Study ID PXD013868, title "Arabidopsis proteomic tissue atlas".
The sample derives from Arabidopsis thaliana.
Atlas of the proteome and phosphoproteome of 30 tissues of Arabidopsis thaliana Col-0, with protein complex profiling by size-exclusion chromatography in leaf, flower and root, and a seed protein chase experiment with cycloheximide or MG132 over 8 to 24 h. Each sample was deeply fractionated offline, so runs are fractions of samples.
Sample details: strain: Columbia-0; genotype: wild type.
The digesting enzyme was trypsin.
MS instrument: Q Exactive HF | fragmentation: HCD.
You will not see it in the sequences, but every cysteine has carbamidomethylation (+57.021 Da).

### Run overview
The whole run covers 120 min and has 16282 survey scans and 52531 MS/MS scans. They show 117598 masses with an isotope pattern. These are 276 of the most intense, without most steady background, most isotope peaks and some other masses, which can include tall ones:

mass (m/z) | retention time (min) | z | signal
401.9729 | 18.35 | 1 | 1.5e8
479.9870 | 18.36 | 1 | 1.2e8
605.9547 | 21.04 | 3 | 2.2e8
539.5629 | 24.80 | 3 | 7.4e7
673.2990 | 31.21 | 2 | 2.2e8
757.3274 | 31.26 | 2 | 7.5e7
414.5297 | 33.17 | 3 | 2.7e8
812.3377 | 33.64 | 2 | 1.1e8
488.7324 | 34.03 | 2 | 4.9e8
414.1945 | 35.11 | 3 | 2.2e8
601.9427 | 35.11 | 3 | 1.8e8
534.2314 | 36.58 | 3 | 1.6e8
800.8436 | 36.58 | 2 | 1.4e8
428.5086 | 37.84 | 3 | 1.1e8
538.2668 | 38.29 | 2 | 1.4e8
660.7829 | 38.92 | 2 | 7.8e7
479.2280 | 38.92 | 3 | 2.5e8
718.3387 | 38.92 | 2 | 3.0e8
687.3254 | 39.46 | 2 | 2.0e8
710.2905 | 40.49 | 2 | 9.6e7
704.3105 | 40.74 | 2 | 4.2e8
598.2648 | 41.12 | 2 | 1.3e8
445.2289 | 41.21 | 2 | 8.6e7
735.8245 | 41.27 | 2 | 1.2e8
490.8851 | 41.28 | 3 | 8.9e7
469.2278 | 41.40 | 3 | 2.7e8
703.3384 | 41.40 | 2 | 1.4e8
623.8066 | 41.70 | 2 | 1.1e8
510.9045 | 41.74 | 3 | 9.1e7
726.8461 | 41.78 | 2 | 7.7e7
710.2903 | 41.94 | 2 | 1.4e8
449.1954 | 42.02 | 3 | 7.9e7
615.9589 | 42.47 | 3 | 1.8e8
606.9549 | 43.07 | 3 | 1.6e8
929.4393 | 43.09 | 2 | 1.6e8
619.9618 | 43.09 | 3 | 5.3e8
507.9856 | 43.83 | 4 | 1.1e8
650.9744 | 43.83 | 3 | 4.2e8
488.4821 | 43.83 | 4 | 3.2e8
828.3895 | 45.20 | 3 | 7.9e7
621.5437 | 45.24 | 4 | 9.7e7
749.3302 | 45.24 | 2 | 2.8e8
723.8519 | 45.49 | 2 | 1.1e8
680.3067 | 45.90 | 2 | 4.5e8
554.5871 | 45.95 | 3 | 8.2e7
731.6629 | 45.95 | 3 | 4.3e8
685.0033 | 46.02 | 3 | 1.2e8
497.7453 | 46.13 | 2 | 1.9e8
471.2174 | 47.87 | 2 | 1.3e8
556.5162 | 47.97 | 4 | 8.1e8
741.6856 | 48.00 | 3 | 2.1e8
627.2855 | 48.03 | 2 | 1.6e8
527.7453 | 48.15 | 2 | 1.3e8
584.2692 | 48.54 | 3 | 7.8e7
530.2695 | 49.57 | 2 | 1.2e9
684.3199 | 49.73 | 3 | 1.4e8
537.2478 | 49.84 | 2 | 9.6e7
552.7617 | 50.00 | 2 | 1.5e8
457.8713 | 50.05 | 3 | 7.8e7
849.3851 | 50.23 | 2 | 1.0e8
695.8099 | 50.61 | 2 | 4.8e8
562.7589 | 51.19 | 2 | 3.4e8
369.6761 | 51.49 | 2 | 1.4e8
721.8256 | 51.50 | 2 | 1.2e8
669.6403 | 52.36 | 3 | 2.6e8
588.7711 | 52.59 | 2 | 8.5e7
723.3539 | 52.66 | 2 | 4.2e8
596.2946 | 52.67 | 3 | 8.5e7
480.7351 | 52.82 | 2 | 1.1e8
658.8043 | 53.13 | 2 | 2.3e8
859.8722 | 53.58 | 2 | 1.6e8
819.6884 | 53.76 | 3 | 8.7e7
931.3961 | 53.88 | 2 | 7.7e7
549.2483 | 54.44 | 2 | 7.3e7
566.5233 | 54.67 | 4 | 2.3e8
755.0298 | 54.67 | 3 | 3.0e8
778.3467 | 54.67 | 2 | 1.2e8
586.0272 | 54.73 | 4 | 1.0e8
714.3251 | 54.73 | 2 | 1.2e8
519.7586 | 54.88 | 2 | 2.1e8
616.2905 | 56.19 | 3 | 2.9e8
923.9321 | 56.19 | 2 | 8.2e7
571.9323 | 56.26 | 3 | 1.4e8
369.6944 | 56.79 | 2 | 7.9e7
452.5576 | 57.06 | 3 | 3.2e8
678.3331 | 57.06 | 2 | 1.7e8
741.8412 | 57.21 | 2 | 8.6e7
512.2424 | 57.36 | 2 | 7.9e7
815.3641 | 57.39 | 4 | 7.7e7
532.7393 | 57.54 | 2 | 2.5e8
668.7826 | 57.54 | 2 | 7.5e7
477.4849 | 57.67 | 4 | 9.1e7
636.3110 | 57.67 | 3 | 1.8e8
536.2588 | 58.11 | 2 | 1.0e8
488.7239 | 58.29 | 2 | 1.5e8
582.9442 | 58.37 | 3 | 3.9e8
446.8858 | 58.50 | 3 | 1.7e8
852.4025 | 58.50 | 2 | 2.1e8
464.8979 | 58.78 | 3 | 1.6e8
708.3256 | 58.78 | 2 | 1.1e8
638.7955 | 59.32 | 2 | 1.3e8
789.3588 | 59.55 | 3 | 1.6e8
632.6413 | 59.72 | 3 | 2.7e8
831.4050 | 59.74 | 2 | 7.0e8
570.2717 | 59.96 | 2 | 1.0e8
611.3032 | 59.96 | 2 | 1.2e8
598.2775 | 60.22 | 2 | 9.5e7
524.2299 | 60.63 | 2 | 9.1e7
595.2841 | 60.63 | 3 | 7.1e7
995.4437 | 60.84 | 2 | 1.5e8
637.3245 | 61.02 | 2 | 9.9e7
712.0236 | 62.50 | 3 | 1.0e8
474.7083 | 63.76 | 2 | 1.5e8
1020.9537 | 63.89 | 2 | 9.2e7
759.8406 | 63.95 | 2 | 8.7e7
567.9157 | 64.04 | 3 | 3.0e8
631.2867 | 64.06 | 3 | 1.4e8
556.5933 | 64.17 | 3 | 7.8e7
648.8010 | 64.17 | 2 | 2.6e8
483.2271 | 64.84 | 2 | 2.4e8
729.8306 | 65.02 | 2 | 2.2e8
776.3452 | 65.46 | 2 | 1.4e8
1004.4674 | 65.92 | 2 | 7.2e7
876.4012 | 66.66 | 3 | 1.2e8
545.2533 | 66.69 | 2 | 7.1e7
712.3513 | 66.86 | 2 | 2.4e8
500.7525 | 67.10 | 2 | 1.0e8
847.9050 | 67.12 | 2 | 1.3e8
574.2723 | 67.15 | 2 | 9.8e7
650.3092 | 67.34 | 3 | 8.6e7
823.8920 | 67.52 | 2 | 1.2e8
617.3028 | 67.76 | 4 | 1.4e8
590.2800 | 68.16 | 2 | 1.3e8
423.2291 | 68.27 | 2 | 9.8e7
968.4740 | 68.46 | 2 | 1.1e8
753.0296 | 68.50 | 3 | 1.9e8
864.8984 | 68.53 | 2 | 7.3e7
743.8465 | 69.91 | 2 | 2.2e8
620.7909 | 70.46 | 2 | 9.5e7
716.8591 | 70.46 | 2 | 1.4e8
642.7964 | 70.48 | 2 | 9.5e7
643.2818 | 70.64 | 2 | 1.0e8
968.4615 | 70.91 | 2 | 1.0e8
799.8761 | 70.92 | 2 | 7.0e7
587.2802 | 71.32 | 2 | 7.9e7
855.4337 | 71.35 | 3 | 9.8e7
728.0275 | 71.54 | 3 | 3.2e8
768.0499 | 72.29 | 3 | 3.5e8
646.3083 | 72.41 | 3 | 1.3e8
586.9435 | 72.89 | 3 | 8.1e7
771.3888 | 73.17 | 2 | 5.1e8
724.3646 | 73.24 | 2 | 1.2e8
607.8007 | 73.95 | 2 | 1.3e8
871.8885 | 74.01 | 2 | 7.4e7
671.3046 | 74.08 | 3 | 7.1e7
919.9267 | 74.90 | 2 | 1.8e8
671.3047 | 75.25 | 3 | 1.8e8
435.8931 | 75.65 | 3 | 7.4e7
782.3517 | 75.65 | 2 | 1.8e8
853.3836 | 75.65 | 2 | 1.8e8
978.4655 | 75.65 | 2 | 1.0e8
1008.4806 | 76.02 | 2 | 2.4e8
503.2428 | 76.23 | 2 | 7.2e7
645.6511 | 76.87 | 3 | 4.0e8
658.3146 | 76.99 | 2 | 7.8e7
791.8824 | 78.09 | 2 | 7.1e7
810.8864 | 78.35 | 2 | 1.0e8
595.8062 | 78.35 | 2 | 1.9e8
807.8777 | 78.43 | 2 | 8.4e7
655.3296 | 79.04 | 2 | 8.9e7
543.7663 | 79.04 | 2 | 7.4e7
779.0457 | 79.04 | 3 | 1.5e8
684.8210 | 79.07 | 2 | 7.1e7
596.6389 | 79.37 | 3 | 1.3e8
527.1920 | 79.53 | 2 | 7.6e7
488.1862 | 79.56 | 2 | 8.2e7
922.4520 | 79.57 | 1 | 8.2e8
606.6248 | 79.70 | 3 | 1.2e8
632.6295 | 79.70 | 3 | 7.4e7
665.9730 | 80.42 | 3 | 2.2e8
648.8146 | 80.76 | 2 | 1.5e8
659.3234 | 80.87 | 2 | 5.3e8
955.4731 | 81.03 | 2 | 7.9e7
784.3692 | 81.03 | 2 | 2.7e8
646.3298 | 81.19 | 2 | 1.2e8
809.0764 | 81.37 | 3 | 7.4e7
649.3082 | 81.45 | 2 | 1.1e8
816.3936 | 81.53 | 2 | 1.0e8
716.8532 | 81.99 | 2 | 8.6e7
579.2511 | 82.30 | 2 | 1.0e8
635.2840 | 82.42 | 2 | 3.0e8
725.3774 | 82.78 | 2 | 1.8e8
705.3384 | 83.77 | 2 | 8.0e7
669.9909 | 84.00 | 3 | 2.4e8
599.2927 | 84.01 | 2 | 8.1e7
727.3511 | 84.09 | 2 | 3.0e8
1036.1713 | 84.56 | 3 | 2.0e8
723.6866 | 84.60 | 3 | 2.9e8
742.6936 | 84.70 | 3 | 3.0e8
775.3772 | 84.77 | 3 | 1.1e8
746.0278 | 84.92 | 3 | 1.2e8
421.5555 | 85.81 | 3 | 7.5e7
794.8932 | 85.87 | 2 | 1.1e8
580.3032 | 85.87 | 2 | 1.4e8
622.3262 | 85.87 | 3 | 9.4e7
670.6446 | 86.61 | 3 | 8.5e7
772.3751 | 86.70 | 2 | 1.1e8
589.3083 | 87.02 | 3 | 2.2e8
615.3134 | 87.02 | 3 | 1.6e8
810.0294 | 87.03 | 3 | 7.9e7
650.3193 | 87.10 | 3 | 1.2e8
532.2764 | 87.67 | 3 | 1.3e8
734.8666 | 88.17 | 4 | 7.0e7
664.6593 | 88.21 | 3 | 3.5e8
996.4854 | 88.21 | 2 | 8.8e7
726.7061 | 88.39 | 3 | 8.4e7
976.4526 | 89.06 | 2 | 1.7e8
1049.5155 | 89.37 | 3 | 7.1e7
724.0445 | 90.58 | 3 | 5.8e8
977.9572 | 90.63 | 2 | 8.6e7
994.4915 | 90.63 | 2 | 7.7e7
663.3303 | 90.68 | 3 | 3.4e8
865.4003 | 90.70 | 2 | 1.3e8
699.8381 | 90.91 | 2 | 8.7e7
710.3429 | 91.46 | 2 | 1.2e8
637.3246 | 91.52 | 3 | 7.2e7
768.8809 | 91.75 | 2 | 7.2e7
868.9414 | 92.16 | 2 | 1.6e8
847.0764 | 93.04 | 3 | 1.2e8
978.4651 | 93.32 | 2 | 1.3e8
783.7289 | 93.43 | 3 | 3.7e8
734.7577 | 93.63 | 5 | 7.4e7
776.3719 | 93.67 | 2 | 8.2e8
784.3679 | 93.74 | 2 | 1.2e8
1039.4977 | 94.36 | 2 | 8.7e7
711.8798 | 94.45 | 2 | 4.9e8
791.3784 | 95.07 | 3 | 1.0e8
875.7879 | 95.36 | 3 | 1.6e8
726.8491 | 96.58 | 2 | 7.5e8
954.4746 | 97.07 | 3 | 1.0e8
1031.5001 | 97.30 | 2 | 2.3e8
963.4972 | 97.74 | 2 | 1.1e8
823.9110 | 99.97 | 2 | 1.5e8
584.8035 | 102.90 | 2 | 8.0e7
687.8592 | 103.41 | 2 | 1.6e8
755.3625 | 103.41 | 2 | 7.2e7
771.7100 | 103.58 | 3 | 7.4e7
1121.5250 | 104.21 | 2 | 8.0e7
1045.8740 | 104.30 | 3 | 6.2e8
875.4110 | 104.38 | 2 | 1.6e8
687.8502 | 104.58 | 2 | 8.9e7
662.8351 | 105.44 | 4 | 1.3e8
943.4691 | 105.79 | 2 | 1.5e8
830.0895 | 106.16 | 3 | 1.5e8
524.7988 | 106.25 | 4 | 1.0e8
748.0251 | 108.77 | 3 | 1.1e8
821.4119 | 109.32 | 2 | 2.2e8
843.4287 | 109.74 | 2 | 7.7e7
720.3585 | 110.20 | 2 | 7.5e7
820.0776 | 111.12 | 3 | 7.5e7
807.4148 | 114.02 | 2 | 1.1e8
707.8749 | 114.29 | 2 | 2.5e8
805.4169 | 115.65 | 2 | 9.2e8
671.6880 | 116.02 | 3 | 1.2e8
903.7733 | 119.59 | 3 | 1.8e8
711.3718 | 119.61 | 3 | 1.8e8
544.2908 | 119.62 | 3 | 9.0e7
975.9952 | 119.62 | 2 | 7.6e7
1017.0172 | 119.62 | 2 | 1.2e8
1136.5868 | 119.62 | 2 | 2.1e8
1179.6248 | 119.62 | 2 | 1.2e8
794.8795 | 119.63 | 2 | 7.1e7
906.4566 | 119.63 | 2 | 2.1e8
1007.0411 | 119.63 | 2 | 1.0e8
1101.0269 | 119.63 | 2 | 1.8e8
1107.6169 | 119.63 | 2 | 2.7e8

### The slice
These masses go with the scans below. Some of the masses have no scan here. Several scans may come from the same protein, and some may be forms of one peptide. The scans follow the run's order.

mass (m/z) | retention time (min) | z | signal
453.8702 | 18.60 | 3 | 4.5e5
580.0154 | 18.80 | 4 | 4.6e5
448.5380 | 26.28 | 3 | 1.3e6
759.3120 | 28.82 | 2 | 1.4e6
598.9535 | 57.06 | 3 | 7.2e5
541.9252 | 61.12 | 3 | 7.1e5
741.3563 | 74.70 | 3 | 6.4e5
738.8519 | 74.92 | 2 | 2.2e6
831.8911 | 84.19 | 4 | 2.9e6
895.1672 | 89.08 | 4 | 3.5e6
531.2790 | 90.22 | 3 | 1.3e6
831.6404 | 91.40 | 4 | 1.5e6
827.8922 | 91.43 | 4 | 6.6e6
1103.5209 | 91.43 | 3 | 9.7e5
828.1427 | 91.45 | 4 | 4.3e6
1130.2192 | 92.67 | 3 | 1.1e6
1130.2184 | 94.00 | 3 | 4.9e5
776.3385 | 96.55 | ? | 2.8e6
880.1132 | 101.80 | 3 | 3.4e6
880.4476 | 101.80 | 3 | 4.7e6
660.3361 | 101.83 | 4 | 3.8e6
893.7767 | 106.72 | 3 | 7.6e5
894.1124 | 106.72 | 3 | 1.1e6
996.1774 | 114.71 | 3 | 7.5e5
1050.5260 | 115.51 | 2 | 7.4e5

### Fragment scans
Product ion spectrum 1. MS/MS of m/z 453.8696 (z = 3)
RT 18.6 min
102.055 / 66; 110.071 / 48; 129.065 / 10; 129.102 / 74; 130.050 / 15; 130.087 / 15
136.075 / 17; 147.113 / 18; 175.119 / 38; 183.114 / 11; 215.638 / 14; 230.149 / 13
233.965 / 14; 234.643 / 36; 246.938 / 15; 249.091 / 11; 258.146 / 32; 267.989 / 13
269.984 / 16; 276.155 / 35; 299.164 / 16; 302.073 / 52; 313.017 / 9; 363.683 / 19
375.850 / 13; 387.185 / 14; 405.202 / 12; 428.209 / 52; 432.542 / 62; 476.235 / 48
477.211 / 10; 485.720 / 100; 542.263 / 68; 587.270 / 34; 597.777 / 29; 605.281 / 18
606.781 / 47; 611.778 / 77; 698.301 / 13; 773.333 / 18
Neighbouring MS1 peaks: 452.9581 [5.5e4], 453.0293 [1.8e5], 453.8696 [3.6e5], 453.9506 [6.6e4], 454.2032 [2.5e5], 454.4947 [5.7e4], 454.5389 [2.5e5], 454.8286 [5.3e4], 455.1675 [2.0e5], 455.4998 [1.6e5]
What each peak is:
y1 +R 175.12
y3++ +HR 234.64
y4++ +E 299.16
y5++ +E 363.68
y6++ +E 428.21
y7++ +D 485.72
y8++ +I 542.26
y9++ +E 606.78
y7-NH3++ 477.21
y9-H2O++ 597.78
a2 249.09
E immonium 102.06
H immonium 110.07
Leading candidate: M(+15.99)EIDEEEHRR (0.99)

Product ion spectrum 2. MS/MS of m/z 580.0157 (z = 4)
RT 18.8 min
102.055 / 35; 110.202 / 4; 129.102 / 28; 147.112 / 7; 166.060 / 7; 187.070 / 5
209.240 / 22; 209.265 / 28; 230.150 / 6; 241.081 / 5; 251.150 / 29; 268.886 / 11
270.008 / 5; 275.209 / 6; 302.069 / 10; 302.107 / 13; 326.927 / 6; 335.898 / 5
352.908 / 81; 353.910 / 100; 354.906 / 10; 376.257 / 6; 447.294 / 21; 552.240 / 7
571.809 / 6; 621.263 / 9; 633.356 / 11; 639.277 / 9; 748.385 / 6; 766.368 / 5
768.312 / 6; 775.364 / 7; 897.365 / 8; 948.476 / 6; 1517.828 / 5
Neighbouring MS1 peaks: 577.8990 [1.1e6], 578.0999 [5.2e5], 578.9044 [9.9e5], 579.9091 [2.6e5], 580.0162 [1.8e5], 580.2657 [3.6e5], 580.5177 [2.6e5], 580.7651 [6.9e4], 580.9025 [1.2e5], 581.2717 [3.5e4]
What each peak is:
y1 +K 147.11
y2 +K 275.21
y3 +T 376.26
y4 +A 447.29
y6 +GE 633.36
y7 +D 748.39
y9 +AE 948.48
y14++ 775.36
b2 +LH 251.15
b5 +GDE 552.24
b6 +S 639.28
b7 +E 768.31
b8 +E 897.37
y1-H2O 129.10
y14-H2O++ 766.37
b6-H2O 621.26
E immonium 102.06
Leading candidate: LHGDESEEENKTAEDGEATKK (0.99)

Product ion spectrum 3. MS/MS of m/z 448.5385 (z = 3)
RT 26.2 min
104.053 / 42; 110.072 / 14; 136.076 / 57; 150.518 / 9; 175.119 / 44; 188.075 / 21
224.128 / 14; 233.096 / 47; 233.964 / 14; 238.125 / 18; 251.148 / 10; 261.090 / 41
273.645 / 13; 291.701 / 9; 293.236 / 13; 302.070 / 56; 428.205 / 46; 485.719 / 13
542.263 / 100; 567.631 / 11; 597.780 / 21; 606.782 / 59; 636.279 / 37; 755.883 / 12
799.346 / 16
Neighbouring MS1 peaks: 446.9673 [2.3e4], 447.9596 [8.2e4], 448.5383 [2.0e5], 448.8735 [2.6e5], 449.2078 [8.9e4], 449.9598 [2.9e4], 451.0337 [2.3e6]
Against scan 1, the neutral mass is about 15.99 Da lighter. Shared peaks include scan 1's y1, y6++, y7++, y8++ and y9++.
What each peak is:
y1 +R 175.12
y6++ 428.21
y7++ +D 485.72
y8++ +I 542.26
y9++ +E 606.78
b2 +ME 261.09
y9-H2O++ 597.78
a2 233.10
M immonium 104.05
H immonium 110.07
Leading candidate: MEIDEEEHRR (0.99)

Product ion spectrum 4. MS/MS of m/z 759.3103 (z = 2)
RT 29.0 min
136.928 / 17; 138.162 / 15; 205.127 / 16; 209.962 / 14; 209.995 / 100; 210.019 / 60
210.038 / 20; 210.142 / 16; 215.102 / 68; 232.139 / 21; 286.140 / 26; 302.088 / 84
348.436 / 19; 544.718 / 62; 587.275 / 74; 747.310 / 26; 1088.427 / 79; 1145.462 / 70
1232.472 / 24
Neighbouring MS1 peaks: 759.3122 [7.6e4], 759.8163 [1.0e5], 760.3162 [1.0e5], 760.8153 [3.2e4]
What each peak is:
y2 +GR 232.14
y5 +PEE 587.28
y6 +C 747.31
y9 +PED 1088.43
y9++ 544.72
y10 +G 1145.46
y11 +S 1232.47
b2 +VD 215.10
b3 +A 286.14
Leading candidate: VDASGPEDCPEEGR (0.99)

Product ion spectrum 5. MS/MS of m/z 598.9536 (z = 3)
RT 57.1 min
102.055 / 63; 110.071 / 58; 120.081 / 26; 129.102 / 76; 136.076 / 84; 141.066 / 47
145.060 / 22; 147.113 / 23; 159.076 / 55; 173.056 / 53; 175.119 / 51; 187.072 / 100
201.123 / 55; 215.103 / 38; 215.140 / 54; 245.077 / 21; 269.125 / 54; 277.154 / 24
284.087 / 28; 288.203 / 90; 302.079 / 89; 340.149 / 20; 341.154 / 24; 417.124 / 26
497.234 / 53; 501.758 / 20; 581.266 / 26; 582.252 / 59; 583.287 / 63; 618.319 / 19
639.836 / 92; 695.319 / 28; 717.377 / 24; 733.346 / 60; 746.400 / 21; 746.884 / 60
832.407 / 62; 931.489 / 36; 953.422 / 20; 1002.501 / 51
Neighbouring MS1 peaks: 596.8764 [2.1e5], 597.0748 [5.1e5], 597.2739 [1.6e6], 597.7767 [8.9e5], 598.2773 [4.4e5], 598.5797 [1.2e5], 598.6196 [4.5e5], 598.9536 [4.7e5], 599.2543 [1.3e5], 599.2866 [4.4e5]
What each peak is:
y1 +K 147.11
y5 717.38
y6 +D 832.41
y7 +V 931.49
y8 +A 1002.50
y8++ 501.76
y9++ +Y 583.29
y10++ +I 639.84
y12++ +DV 746.88
b2 +DG 173.06
b4 +ED 417.12
y1-H2O 129.10
b3-H2O 284.09
a2 145.06
E immonium 102.06
H immonium 110.07
Y immonium 136.08
Leading candidate: DGEDVIYAVDYNHRK isolated at M+1 (0.99)

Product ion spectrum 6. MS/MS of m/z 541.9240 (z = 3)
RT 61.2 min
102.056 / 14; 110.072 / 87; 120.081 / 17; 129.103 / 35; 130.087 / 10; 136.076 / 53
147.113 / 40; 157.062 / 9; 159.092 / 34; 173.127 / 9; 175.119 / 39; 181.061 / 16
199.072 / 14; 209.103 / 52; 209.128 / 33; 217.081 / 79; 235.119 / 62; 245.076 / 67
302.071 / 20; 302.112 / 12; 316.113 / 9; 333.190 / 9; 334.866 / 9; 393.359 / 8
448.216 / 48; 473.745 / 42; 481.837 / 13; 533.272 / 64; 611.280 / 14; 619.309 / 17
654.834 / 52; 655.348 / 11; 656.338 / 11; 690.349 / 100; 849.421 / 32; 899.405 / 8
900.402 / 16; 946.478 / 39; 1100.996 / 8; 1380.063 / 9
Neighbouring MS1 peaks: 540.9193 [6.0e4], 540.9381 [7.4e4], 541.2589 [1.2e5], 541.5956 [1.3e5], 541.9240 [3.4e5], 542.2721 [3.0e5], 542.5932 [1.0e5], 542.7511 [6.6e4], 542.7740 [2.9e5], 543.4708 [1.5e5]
What each peak is:
y1 +R 175.12
y4 +SAD 448.22
y5 +Y 611.28
y10++ 619.31
y11++ +A 654.83
y12++ +A 690.35
b2 +DE 245.08
b3 +A 316.11
b6 +ALR 656.34
b8 +ED 900.40
a2 217.08
E immonium 102.06
Y immonium 136.08
Leading candidate: DEAALREDLYSADR (0.99)

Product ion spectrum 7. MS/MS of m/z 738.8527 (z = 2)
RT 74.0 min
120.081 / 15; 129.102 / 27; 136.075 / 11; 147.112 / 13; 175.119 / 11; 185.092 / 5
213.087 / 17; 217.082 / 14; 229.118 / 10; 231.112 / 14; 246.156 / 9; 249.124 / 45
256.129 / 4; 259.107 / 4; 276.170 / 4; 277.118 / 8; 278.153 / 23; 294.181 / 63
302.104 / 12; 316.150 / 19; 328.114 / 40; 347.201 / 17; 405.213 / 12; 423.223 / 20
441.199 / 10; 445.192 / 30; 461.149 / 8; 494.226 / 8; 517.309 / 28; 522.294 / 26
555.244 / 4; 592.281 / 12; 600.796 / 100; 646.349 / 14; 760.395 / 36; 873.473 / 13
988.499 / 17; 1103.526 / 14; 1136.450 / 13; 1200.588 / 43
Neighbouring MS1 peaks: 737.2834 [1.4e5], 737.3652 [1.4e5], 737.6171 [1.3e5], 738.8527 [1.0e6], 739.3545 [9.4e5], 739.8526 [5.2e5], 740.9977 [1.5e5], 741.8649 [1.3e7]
What each peak is:
y1 +R 175.12
y2 +A 246.16
y3 +T 347.20
y5 +GL 517.31
y6 +E 646.35
y7 +N 760.40
y8 +L 873.47
y9 +D 988.50
y10 +D 1103.53
y11 +P 1200.59
y11++ 600.80
b2 +EF 277.12
y11-NH3++ 592.28
b2-H2O 259.11
a2 249.12
PD-CO internal 185.09
PD internal 213.09
DL internal 229.12
PDD internal 328.11
PDDL internal 441.20
PDDLN internal 555.24
F immonium 120.08
Leading candidate: EFPDDLNEGLTAR (0.99)

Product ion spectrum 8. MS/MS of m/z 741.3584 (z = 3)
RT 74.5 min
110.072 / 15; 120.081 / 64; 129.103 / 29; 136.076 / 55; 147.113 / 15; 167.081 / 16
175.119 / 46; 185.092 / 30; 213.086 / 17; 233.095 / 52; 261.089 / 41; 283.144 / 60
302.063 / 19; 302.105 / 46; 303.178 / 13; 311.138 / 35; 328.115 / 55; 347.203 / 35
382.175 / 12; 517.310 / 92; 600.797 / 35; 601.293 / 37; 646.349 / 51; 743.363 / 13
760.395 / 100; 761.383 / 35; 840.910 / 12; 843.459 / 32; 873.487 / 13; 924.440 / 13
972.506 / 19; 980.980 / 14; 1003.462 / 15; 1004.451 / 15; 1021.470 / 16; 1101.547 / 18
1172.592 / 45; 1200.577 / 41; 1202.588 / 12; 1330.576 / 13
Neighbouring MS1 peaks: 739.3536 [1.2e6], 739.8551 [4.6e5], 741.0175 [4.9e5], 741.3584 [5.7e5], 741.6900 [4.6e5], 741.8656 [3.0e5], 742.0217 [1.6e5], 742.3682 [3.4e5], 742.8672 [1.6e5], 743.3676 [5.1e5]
What each peak is:
y1 +R 175.12
y3 +TA 347.20
y5 +GL 517.31
y6 +E 646.35
y7 +N 760.40
y8 +L 873.49
y11 +PDD 1200.58
y11++ 600.80
y16++ 924.44
y17++ +I 980.98
b2 +EM 261.09
b8 1021.47
y7-NH3 743.36
b8-H2O 1003.46
b8-NH3 1004.45
b11-H2O 1330.58
a2 233.10
PD-CO internal 185.09
PD internal 213.09
PDD internal 328.12
F immonium 120.08
y11++ iso1 601.29
Leading candidate: EMIENKEFPDDLNEGLTAR isolated at M+1 (0.99)

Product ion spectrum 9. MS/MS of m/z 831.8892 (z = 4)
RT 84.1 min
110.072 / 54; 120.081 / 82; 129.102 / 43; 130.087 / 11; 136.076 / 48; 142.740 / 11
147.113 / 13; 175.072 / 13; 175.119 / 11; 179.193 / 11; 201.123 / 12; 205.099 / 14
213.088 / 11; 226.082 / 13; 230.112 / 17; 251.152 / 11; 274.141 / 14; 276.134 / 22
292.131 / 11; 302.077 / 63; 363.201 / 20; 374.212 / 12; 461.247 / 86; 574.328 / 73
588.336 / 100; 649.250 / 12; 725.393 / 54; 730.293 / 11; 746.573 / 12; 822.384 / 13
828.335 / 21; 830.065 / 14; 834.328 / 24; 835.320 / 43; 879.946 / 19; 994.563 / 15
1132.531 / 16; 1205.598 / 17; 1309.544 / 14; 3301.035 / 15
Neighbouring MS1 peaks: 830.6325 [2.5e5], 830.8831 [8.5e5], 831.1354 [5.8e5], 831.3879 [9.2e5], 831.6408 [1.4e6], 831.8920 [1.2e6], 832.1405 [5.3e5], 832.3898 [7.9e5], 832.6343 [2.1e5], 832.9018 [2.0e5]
What each peak is:
y1 +K 147.11
y6 588.34
y7 +H 725.39
y7++ 363.20
y10 +GVL 994.56
b2 +FG 205.10
b3 +S 292.13
b7 828.34
y1-H2O 129.10
y1-NH3 130.09
SS internal 175.07
PD internal 213.09
LH internal 251.15
FQ internal 276.13
H immonium 110.07
F immonium 120.08
Y immonium 136.08
Leading candidate: FGSM(+15.99)FQNPDFQIDKDSYEYGVLHPVASSK isolated at M+2 (0.85)

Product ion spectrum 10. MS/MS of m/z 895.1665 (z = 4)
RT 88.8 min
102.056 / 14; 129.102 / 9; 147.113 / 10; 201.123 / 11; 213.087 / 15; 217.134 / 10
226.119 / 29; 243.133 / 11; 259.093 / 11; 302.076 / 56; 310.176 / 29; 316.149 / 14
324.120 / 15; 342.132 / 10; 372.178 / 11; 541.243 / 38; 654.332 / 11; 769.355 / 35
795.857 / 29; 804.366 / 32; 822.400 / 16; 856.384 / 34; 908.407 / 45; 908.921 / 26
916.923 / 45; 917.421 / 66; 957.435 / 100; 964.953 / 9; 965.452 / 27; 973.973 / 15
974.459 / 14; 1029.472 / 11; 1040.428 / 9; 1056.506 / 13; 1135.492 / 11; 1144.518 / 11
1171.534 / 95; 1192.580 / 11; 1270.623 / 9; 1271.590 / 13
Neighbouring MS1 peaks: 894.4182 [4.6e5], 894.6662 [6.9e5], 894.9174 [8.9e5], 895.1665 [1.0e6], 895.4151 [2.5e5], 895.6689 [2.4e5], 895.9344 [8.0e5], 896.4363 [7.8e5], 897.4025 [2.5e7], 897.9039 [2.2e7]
What each peak is:
y1 +K 147.11
y2 +Y 310.18
y4 +CA 541.24
y5 +L 654.33
y6 +D 769.36
y7 +S 856.38
y8 +T 957.44
y9 +V 1056.51
y10 +D 1171.53
b8 1040.43
b13++ 804.37
b15++ +PQ 916.92
b25+++ 974.46
y1-H2O 129.10
b13-NH3++ 795.86
b15-NH3++ 908.41
b16-NH3++ 964.95
b17-NH3++ 1029.47
b19-NH3++ 1144.52
TV internal 201.12
PQ internal 226.12
IE internal 243.13
EE internal 259.09
TVD internal 316.15
IEE internal 372.18
E immonium 102.06
b15++ iso1 917.42
b16-NH3++ iso1 965.45
Leading candidate: QHCLNNICPHVYAPQIEETVDVTSDLCAYK isolated at M+3 (0.90)

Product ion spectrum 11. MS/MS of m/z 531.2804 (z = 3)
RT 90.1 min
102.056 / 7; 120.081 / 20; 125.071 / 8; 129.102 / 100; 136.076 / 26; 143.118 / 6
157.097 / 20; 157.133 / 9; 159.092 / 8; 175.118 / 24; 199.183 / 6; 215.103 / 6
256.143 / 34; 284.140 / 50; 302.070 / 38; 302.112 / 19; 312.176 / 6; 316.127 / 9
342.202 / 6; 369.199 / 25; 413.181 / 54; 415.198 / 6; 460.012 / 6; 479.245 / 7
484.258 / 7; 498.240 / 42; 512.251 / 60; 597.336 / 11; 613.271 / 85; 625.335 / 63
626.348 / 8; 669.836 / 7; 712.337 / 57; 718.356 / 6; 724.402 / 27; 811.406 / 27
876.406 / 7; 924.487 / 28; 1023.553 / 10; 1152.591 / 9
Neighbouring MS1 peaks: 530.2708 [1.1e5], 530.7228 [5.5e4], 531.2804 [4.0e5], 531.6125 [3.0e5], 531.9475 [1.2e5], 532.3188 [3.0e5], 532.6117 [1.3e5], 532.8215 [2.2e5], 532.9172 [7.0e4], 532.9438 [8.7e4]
What each peak is:
y1 +R 175.12
y2 +H 312.18
y3 +G 369.20
y4 +E 498.24
y5 +D 613.27
y6 +V 712.34
y7 +V 811.41
y8 +L 924.49
y9 +V 1023.55
y10 +E 1152.59
y11++ +W 669.84
y12++ +P 718.36
y12+++ 479.25
b2 +GV 157.10
a2 129.10
VD internal 215.10
PW-CO internal 256.14
PW internal 284.14
WE internal 316.13
EVL internal 342.20
PWE internal 413.18
WEV internal 415.20
VPWE internal 512.25
PWEVL internal 625.34
PWEVLV internal 724.40
E immonium 102.06
W immonium 159.09
Leading candidate: GVPWEVLVVDEGHR (0.99)

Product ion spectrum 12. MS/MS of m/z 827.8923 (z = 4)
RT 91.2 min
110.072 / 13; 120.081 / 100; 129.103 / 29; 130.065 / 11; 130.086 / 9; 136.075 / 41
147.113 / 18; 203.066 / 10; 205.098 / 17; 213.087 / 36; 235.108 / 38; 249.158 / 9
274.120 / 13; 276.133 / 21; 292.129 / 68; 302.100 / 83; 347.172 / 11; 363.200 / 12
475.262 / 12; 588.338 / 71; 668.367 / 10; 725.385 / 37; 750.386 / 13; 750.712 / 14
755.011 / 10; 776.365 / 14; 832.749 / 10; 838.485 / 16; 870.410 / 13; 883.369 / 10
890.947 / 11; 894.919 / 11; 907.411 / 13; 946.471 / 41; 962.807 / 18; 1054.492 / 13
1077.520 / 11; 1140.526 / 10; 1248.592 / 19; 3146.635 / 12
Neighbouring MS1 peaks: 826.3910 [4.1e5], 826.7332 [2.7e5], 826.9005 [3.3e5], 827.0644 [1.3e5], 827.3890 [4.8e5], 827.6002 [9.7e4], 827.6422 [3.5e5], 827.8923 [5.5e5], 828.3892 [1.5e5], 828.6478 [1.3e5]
What each peak is:
y1 +K 147.11
y6 588.34
y7 +H 725.39
y7++ 363.20
y8 +L 838.49
y23+++ 870.41
y27++++ 776.37
b2 +FG 205.10
b3 +S 292.13
y1-H2O 129.10
y1-NH3 130.09
b3-H2O 274.12
DS internal 203.07
PD internal 213.09
FQ internal 276.13
H immonium 110.07
F immonium 120.08
Y immonium 136.08
Leading candidate: FGSMFQNPDFQIDKDSYEYGVLHPVASSK isolated at M+2 (0.80) or FGSMFQNPDFQ(+0.98)IDKDSYEYGVLHPVASSK isolated at M+1 (0.05)

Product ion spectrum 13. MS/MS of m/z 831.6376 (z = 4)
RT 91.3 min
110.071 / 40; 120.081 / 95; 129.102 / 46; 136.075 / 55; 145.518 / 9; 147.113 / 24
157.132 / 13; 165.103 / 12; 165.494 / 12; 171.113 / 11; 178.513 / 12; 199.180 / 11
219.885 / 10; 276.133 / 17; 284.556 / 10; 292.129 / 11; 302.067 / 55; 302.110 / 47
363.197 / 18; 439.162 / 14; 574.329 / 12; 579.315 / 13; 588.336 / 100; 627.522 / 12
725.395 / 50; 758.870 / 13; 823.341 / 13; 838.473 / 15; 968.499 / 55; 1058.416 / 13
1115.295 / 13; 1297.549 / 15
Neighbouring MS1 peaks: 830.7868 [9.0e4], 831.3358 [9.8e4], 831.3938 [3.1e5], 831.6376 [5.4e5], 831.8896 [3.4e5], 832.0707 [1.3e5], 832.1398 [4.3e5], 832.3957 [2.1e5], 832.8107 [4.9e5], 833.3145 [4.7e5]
What each peak is:
y1 +K 147.11
y6 588.34
y7 +H 725.40
y7++ 363.20
y8 +L 838.47
y11++ +YGV 579.32
b3 +FGS 292.13
b4 +M(+15.99) 439.16
y1-H2O 129.10
b11-H2O 1297.55
VA internal 171.11
FQ internal 276.13
H immonium 110.07
F immonium 120.08
Y immonium 136.08
Leading candidate: FGSM(+15.99)FQNPDFQIDKDSYEYGVLHPVASSK isolated at M+1 (0.55) or FGSM(+15.99)FQN(+0.98)PDFQIDKDSYEYGVLHPVASSK (0.25) or FGSM(+15.99)FQNPDFQ(+0.98)IDKDSYEYGVLHPVASSK (0.05) or FGSM(+15.99)FQ(+0.98)NPDFQIDKDSYEYGVLHPVASSK (0.05)

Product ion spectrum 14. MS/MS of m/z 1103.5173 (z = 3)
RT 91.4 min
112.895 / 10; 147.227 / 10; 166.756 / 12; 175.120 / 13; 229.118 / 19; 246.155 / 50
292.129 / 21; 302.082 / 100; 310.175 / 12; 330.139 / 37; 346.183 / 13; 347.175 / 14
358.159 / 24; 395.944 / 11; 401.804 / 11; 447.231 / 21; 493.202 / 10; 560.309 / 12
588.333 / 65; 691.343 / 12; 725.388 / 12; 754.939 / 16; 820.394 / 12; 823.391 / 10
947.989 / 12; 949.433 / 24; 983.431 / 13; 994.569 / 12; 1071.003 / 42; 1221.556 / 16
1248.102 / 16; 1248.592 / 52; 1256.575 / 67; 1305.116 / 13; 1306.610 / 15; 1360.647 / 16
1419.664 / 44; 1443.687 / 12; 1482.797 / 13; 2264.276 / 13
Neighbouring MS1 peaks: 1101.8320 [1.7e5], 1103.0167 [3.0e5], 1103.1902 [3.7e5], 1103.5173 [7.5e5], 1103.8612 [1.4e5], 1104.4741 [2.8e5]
What each peak is:
y6 588.33
y7 +H 725.39
y10 +GVL 994.57
y22++ 1248.10
y23++ +N 1305.12
b3 +FGS 292.13
y24-NH3++ 1360.65
Leading candidate: FGSMFQNPDFQIDKDSYEYGVLHPVASSK isolated at M+2 (0.50) or FGSMFQ(+0.98)NPDFQIDKDSYEYGVLHPVASSK isolated at M+1 (0.05)

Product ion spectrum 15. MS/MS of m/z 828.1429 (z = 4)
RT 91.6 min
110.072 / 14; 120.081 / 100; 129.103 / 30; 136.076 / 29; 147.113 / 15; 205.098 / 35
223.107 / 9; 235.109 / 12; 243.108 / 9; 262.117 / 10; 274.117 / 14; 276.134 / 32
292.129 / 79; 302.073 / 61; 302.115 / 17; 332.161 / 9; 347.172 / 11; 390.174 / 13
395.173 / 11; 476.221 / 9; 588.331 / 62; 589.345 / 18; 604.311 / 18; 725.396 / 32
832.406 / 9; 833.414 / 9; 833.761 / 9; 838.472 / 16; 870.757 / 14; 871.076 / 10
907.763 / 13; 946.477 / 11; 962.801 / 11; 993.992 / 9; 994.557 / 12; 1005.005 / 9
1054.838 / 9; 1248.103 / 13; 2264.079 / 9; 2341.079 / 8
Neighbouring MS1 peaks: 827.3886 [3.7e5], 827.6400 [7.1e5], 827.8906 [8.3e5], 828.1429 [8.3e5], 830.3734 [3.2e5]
What each peak is:
y1 +K 147.11
y6 588.33
y7 +H 725.40
y8 +L 838.47
y10 +GV 994.56
y22++ 1248.10
y22+++ 832.41
b2 +FG 205.10
b3 +S 292.13
y1-H2O 129.10
b3-H2O 274.12
QN internal 243.11
FQ internal 276.13
FQN internal 390.17
H immonium 110.07
F immonium 120.08
Y immonium 136.08
Leading candidate: FGSMFQNPDFQIDKDSYEYGVLHPVASSK isolated at M+3 (0.85)

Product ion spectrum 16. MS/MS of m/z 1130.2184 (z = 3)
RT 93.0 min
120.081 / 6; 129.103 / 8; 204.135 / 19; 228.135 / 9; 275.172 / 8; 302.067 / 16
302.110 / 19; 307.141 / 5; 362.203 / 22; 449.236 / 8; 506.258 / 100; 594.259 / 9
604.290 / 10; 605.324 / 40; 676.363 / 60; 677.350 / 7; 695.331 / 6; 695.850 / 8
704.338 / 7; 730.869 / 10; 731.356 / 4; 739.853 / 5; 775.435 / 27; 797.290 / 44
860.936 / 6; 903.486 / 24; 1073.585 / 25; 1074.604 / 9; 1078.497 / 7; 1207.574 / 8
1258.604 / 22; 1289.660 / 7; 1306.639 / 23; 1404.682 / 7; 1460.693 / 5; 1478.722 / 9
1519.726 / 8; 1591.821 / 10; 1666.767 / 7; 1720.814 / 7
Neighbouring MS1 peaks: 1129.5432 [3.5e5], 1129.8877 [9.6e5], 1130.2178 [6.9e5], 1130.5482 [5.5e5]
What each peak is:
y2 +GK 204.14
y3 +A 275.17
y4 +S 362.20
y5 +S 449.24
y6 +G 506.26
y7 +V 605.32
y8 +A 676.36
y9 +V 775.44
y10 +Q 903.49
y12 +GL 1073.59
y14 +SE 1289.66
y15 +D 1404.68
y16 +D 1519.73
y17 +F 1666.77
b2 +IN 228.14
b13 1207.57
b13++ 604.29
b14 +V 1306.64
b15++ +T 704.34
b16 +A 1478.72
b16++ 739.85
b17 +I 1591.82
b18++ +E 860.94
y1-H2O 129.10
b15-H2O++ 695.33
b16-H2O 1460.69
b16-H2O++ 730.87
b16-NH3++ 731.36
F immonium 120.08
Leading candidate: INAVTHGGDAAAEVTAIEFDDSEGLQVAVGSSAGK isolated at M+2 (0.99)

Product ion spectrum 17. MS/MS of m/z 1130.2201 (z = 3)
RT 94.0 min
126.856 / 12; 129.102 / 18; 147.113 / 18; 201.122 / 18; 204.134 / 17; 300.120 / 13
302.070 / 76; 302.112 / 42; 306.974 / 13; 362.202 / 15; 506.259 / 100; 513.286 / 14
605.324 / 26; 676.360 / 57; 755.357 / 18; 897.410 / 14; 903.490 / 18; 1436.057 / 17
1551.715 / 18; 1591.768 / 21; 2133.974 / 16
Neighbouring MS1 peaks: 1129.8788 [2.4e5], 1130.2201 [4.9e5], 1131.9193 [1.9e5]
What each peak is:
y1 +K 147.11
y2 +G 204.13
y4 +SA 362.20
y6 +GS 506.26
y7 +V 605.32
y8 +A 676.36
y10 +QV 903.49
y1-H2O 129.10
VT internal 201.12
Leading candidate: INAVTHGGDAAAEVTAIEFDDSEGLQVAVGSSAGK isolated at M+2 (0.55)

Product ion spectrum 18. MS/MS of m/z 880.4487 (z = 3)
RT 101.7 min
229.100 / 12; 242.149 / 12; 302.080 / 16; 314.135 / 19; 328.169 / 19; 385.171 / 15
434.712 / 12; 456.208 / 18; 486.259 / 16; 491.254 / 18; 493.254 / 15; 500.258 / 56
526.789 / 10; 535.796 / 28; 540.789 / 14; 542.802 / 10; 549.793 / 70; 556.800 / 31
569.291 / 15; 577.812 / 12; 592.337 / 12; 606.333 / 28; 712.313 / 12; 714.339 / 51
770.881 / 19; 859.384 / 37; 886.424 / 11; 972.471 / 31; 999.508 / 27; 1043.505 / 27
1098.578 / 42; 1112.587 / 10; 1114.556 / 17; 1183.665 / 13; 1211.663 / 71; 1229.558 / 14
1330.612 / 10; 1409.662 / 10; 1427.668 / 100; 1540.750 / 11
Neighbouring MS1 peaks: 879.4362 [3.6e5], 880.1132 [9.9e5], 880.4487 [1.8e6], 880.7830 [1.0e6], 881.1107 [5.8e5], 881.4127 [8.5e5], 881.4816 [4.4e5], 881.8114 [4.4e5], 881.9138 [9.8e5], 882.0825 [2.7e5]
What each peak is:
y6 712.31
y7 +F 859.38
y8 +I 972.47
y9 +A 1043.51
y11 +DA 1229.56
y12 +T 1330.61
y13 +P 1427.67
y13++ 714.34
y14 +L 1540.75
y14++ 770.88
b7 886.42
b8 +L 999.51
b8++ 500.26
b9 +V 1098.58
b9++ 549.79
b10 +L 1211.66
b10++ 606.33
y13-H2O 1409.66
b7-H2O++ 434.71
b8-H2O++ 491.25
b9-H2O++ 540.79
a10 1183.67
PTD internal 314.14
PTDA internal 385.17
PTDAA internal 456.21
PTDAAI internal 569.29
Leading candidate: EKRDEDLLVLPTDAAIFEDSSFK isolated at M+1 (0.99)

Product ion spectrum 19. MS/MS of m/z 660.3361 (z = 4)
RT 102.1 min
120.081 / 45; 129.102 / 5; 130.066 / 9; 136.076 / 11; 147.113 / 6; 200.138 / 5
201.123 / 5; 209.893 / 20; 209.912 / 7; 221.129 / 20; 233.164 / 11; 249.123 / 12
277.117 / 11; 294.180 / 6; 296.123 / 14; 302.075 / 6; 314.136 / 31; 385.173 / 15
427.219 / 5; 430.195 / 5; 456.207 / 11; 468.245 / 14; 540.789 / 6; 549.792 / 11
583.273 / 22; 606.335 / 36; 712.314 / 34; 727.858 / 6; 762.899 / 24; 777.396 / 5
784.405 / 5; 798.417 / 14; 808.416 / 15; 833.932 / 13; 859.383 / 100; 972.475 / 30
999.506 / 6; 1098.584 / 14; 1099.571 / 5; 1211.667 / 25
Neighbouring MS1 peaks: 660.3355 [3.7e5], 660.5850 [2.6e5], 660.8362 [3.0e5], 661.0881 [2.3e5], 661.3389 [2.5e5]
What each peak is:
y1 +K 147.11
y2 +F 294.18
y4 +SS 468.25
y5 +D 583.27
y6 +E 712.31
y7 +F 859.38
y7++ 430.20
y8 +I 972.48
b8 999.51
b9 +V 1098.58
b9++ 549.79
b10 +L 1211.67
b10++ 606.34
b13++ +PTD 762.90
b14++ +A 798.42
b15++ +A 833.93
y1-H2O 129.10
b9-H2O++ 540.79
FE-CO internal 249.12
FE internal 277.12
PTD-H2O internal 296.12
PTD internal 314.14
PTDA internal 385.17
LPTD internal 427.22
PTDAA internal 456.21
F immonium 120.08
Leading candidate: EKRDEDLLVLPTDAAIFEDSSFK (0.99)

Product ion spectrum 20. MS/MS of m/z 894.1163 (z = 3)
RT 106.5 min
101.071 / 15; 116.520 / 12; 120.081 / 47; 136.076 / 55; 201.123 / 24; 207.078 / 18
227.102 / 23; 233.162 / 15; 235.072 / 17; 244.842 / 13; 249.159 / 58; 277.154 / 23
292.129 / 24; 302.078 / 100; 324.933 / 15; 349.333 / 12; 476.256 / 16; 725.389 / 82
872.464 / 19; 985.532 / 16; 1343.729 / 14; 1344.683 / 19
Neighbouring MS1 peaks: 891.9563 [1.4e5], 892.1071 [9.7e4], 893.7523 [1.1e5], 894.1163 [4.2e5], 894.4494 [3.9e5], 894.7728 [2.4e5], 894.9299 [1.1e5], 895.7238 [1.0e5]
What each peak is:
y7 725.39
y8 +F 872.46
y9 +L 985.53
y12 +PNF 1343.73
b2 +LY 277.15
b4 +QA 476.26
a2 249.16
SL internal 201.12
YQ internal 292.13
Q immonium 101.07
F immonium 120.08
Y immonium 136.08
Leading candidate: LYQAVDAAEM(+15.99)LDPNFLFPSLHSGK isolated at M+1 (0.85)

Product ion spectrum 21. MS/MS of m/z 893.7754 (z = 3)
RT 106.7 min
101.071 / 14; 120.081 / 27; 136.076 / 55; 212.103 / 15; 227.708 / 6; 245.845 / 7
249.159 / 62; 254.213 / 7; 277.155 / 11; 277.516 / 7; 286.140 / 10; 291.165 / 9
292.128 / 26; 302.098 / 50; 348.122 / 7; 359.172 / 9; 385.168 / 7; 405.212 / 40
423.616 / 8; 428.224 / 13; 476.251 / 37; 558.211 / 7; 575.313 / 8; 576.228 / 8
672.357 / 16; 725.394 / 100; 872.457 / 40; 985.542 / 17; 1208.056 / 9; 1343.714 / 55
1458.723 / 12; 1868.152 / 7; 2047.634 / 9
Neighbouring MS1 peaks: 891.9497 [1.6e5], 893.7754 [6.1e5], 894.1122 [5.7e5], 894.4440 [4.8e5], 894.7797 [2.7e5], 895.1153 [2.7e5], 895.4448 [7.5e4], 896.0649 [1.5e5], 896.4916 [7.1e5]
What each peak is:
y3 +SGK 291.17
y4 +H 428.22
y7 +PSL 725.39
y8 +F 872.46
y9 +L 985.54
y12 +PNF 1343.71
y12++ 672.36
y13 +D 1458.72
b2 +LY 277.16
b3 +Q 405.21
b4 +A 476.25
b5 +V 575.31
a2 249.16
PN internal 212.10
AVD internal 286.14
YQ internal 292.13
AEM(+15.99) internal 348.12
PNF internal 359.17
Q immonium 101.07
F immonium 120.08
Y immonium 136.08
Leading candidate: LYQAVDAAEM(+15.99)LDPNFLFPSLHSGK (0.90)

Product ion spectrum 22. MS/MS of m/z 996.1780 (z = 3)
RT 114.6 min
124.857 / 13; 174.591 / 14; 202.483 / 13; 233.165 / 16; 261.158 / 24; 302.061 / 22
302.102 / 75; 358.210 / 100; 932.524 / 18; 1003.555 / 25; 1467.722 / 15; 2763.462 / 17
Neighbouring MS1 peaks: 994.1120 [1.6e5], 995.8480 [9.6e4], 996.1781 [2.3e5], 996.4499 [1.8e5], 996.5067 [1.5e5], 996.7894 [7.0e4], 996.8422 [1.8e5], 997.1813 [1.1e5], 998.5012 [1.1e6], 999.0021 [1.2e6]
What each peak is:
y3 +PNK 358.21
y8 932.52
y9 +A 1003.56
b2 +LF 261.16
b13 1467.72
a2 233.17
Leading candidate: LFYDGELVASKEDTDSVLASLNFLPNK isolated at M+1 (0.60)

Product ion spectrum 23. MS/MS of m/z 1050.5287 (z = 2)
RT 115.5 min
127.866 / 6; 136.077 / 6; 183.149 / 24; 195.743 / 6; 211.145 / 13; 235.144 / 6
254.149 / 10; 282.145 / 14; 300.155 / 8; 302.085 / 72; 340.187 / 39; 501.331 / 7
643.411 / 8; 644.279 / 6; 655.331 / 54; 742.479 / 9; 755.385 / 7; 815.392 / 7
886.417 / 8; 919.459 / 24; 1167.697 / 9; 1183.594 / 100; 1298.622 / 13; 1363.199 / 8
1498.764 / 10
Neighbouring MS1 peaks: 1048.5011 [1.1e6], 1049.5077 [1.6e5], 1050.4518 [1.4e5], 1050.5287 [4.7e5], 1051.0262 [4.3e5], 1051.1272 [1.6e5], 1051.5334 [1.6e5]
What each peak is:
y6 815.39
y7 +A 886.42
y10 +PSL 1183.59
y11 +D 1298.62
y13 +SL 1498.76
y16++ +PLE 919.46
a2 235.14
PLE internal 340.19
PLESLD internal 655.33
Y immonium 136.08
Leading candidate: YVPLESLDPSLALGFYCR (0.90)

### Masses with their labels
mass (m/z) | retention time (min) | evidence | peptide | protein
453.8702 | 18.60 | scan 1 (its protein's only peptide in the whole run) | M(+15.99)EIDEEEHRR | cyclin-dependent kinase (A0A7G2E4R9) (rests on one peptide)
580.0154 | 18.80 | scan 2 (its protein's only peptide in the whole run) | LHGDESEEENKTAEDGEATKK | EDA7 (rests on one peptide)
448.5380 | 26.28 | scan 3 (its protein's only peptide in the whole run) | MEIDEEEHRR | cyclin-dependent kinase (A0A7G2E4R9) (rests on one peptide)
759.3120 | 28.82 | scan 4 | VDASGPEDCPEEGR | APXS
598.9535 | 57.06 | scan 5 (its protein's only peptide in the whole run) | DGEDVIYAVDYNHRK isolated at M+1 | CPSF100 (rests on one peptide)
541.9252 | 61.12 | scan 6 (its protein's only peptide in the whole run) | DEAALREDLYSADR | AUG4 (rests on one peptide)
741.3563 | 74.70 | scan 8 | EMIENKEFPDDLNEGLTAR isolated at M+1 | SDE3
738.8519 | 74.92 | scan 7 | EFPDDLNEGLTAR | SDE3
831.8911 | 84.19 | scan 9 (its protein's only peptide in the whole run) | FGSM(+15.99)FQNPDFQIDKDSYEYGVLHPVASSK isolated at M+2 | EDA7 (rests on one peptide)
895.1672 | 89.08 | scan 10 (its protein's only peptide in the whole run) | QHCLNNICPHVYAPQIEETVDVTSDLCAYK isolated at M+3 | CPSF100 (rests on one peptide)
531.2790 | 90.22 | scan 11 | GVPWEVLVVDEGHR | CHR4
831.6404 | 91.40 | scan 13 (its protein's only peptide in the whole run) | FGSM(+15.99)FQNPDFQIDKDSYEYGVLHPVASSK isolated at M+1 (uncertain) | EDA7 (rests on one peptide)
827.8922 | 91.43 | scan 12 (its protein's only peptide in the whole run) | FGSMFQNPDFQIDKDSYEYGVLHPVASSK isolated at M+2 (uncertain) | EDA7 (rests on one peptide)
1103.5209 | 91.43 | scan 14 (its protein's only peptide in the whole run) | FGSMFQNPDFQIDKDSYEYGVLHPVASSK isolated at M+2 (uncertain) | EDA7, if the peptide is right (rests on one peptide)
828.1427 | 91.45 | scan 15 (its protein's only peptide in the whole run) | FGSMFQNPDFQIDKDSYEYGVLHPVASSK isolated at M+3 | EDA7 (rests on one peptide)
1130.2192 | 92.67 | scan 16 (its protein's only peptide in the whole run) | INAVTHGGDAAAEVTAIEFDDSEGLQVAVGSSAGK isolated at M+2 | EDA7 (rests on one peptide)
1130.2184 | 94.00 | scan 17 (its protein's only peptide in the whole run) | INAVTHGGDAAAEVTAIEFDDSEGLQVAVGSSAGK isolated at M+2 (uncertain) | EDA7, if the peptide is right (rests on one peptide)
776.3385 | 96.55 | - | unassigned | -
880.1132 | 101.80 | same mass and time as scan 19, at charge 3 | EKRDEDLLVLPTDAAIFEDSSFK | APXS
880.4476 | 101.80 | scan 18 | EKRDEDLLVLPTDAAIFEDSSFK isolated at M+1 | APXS
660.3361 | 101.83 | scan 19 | EKRDEDLLVLPTDAAIFEDSSFK | APXS
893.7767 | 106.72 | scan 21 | LYQAVDAAEM(+15.99)LDPNFLFPSLHSGK | SDE3
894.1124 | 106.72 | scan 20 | LYQAVDAAEM(+15.99)LDPNFLFPSLHSGK isolated at M+1 | SDE3
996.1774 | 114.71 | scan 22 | LFYDGELVASKEDTDSVLASLNFLPNK isolated at M+1 (uncertain) | SDE3, if the peptide is right
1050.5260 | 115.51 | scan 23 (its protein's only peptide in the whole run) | YVPLESLDPSLALGFYCR | ATG4A (rests on one peptide)

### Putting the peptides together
- Scans 2, 9, 12, 13, 15 and 16: 3 peptides of AT3g56990/F24I3_70 (EDA7, Q9M1J9). These scans cover residues 220-254, 465-485 and 504-532 of its 711 residues. Scans 14 and 17 may belong here too.
- Scans 4, 18 and 19: 2 peptides of L-ascorbate peroxidase S, chloroplastic/mitochondrial (APXS, Q42592). These scans cover residues 215-228 and 311-333 of its 372 residues.
- Scans 5 and 10: 2 peptides of Cleavage and polyadenylation specificity factor subunit 2 (CPSF100, Q9LKF9). These scans cover residues 165-179 and 580-609 of its 739 residues.
- Scans 7, 8, 20 and 21: 3 peptides of Probable RNA helicase SDE3 (SDE3, Q8GYD9). These scans cover residues 225-243 and 359-382 of its 1002 residues. Scan 22 may belong here too.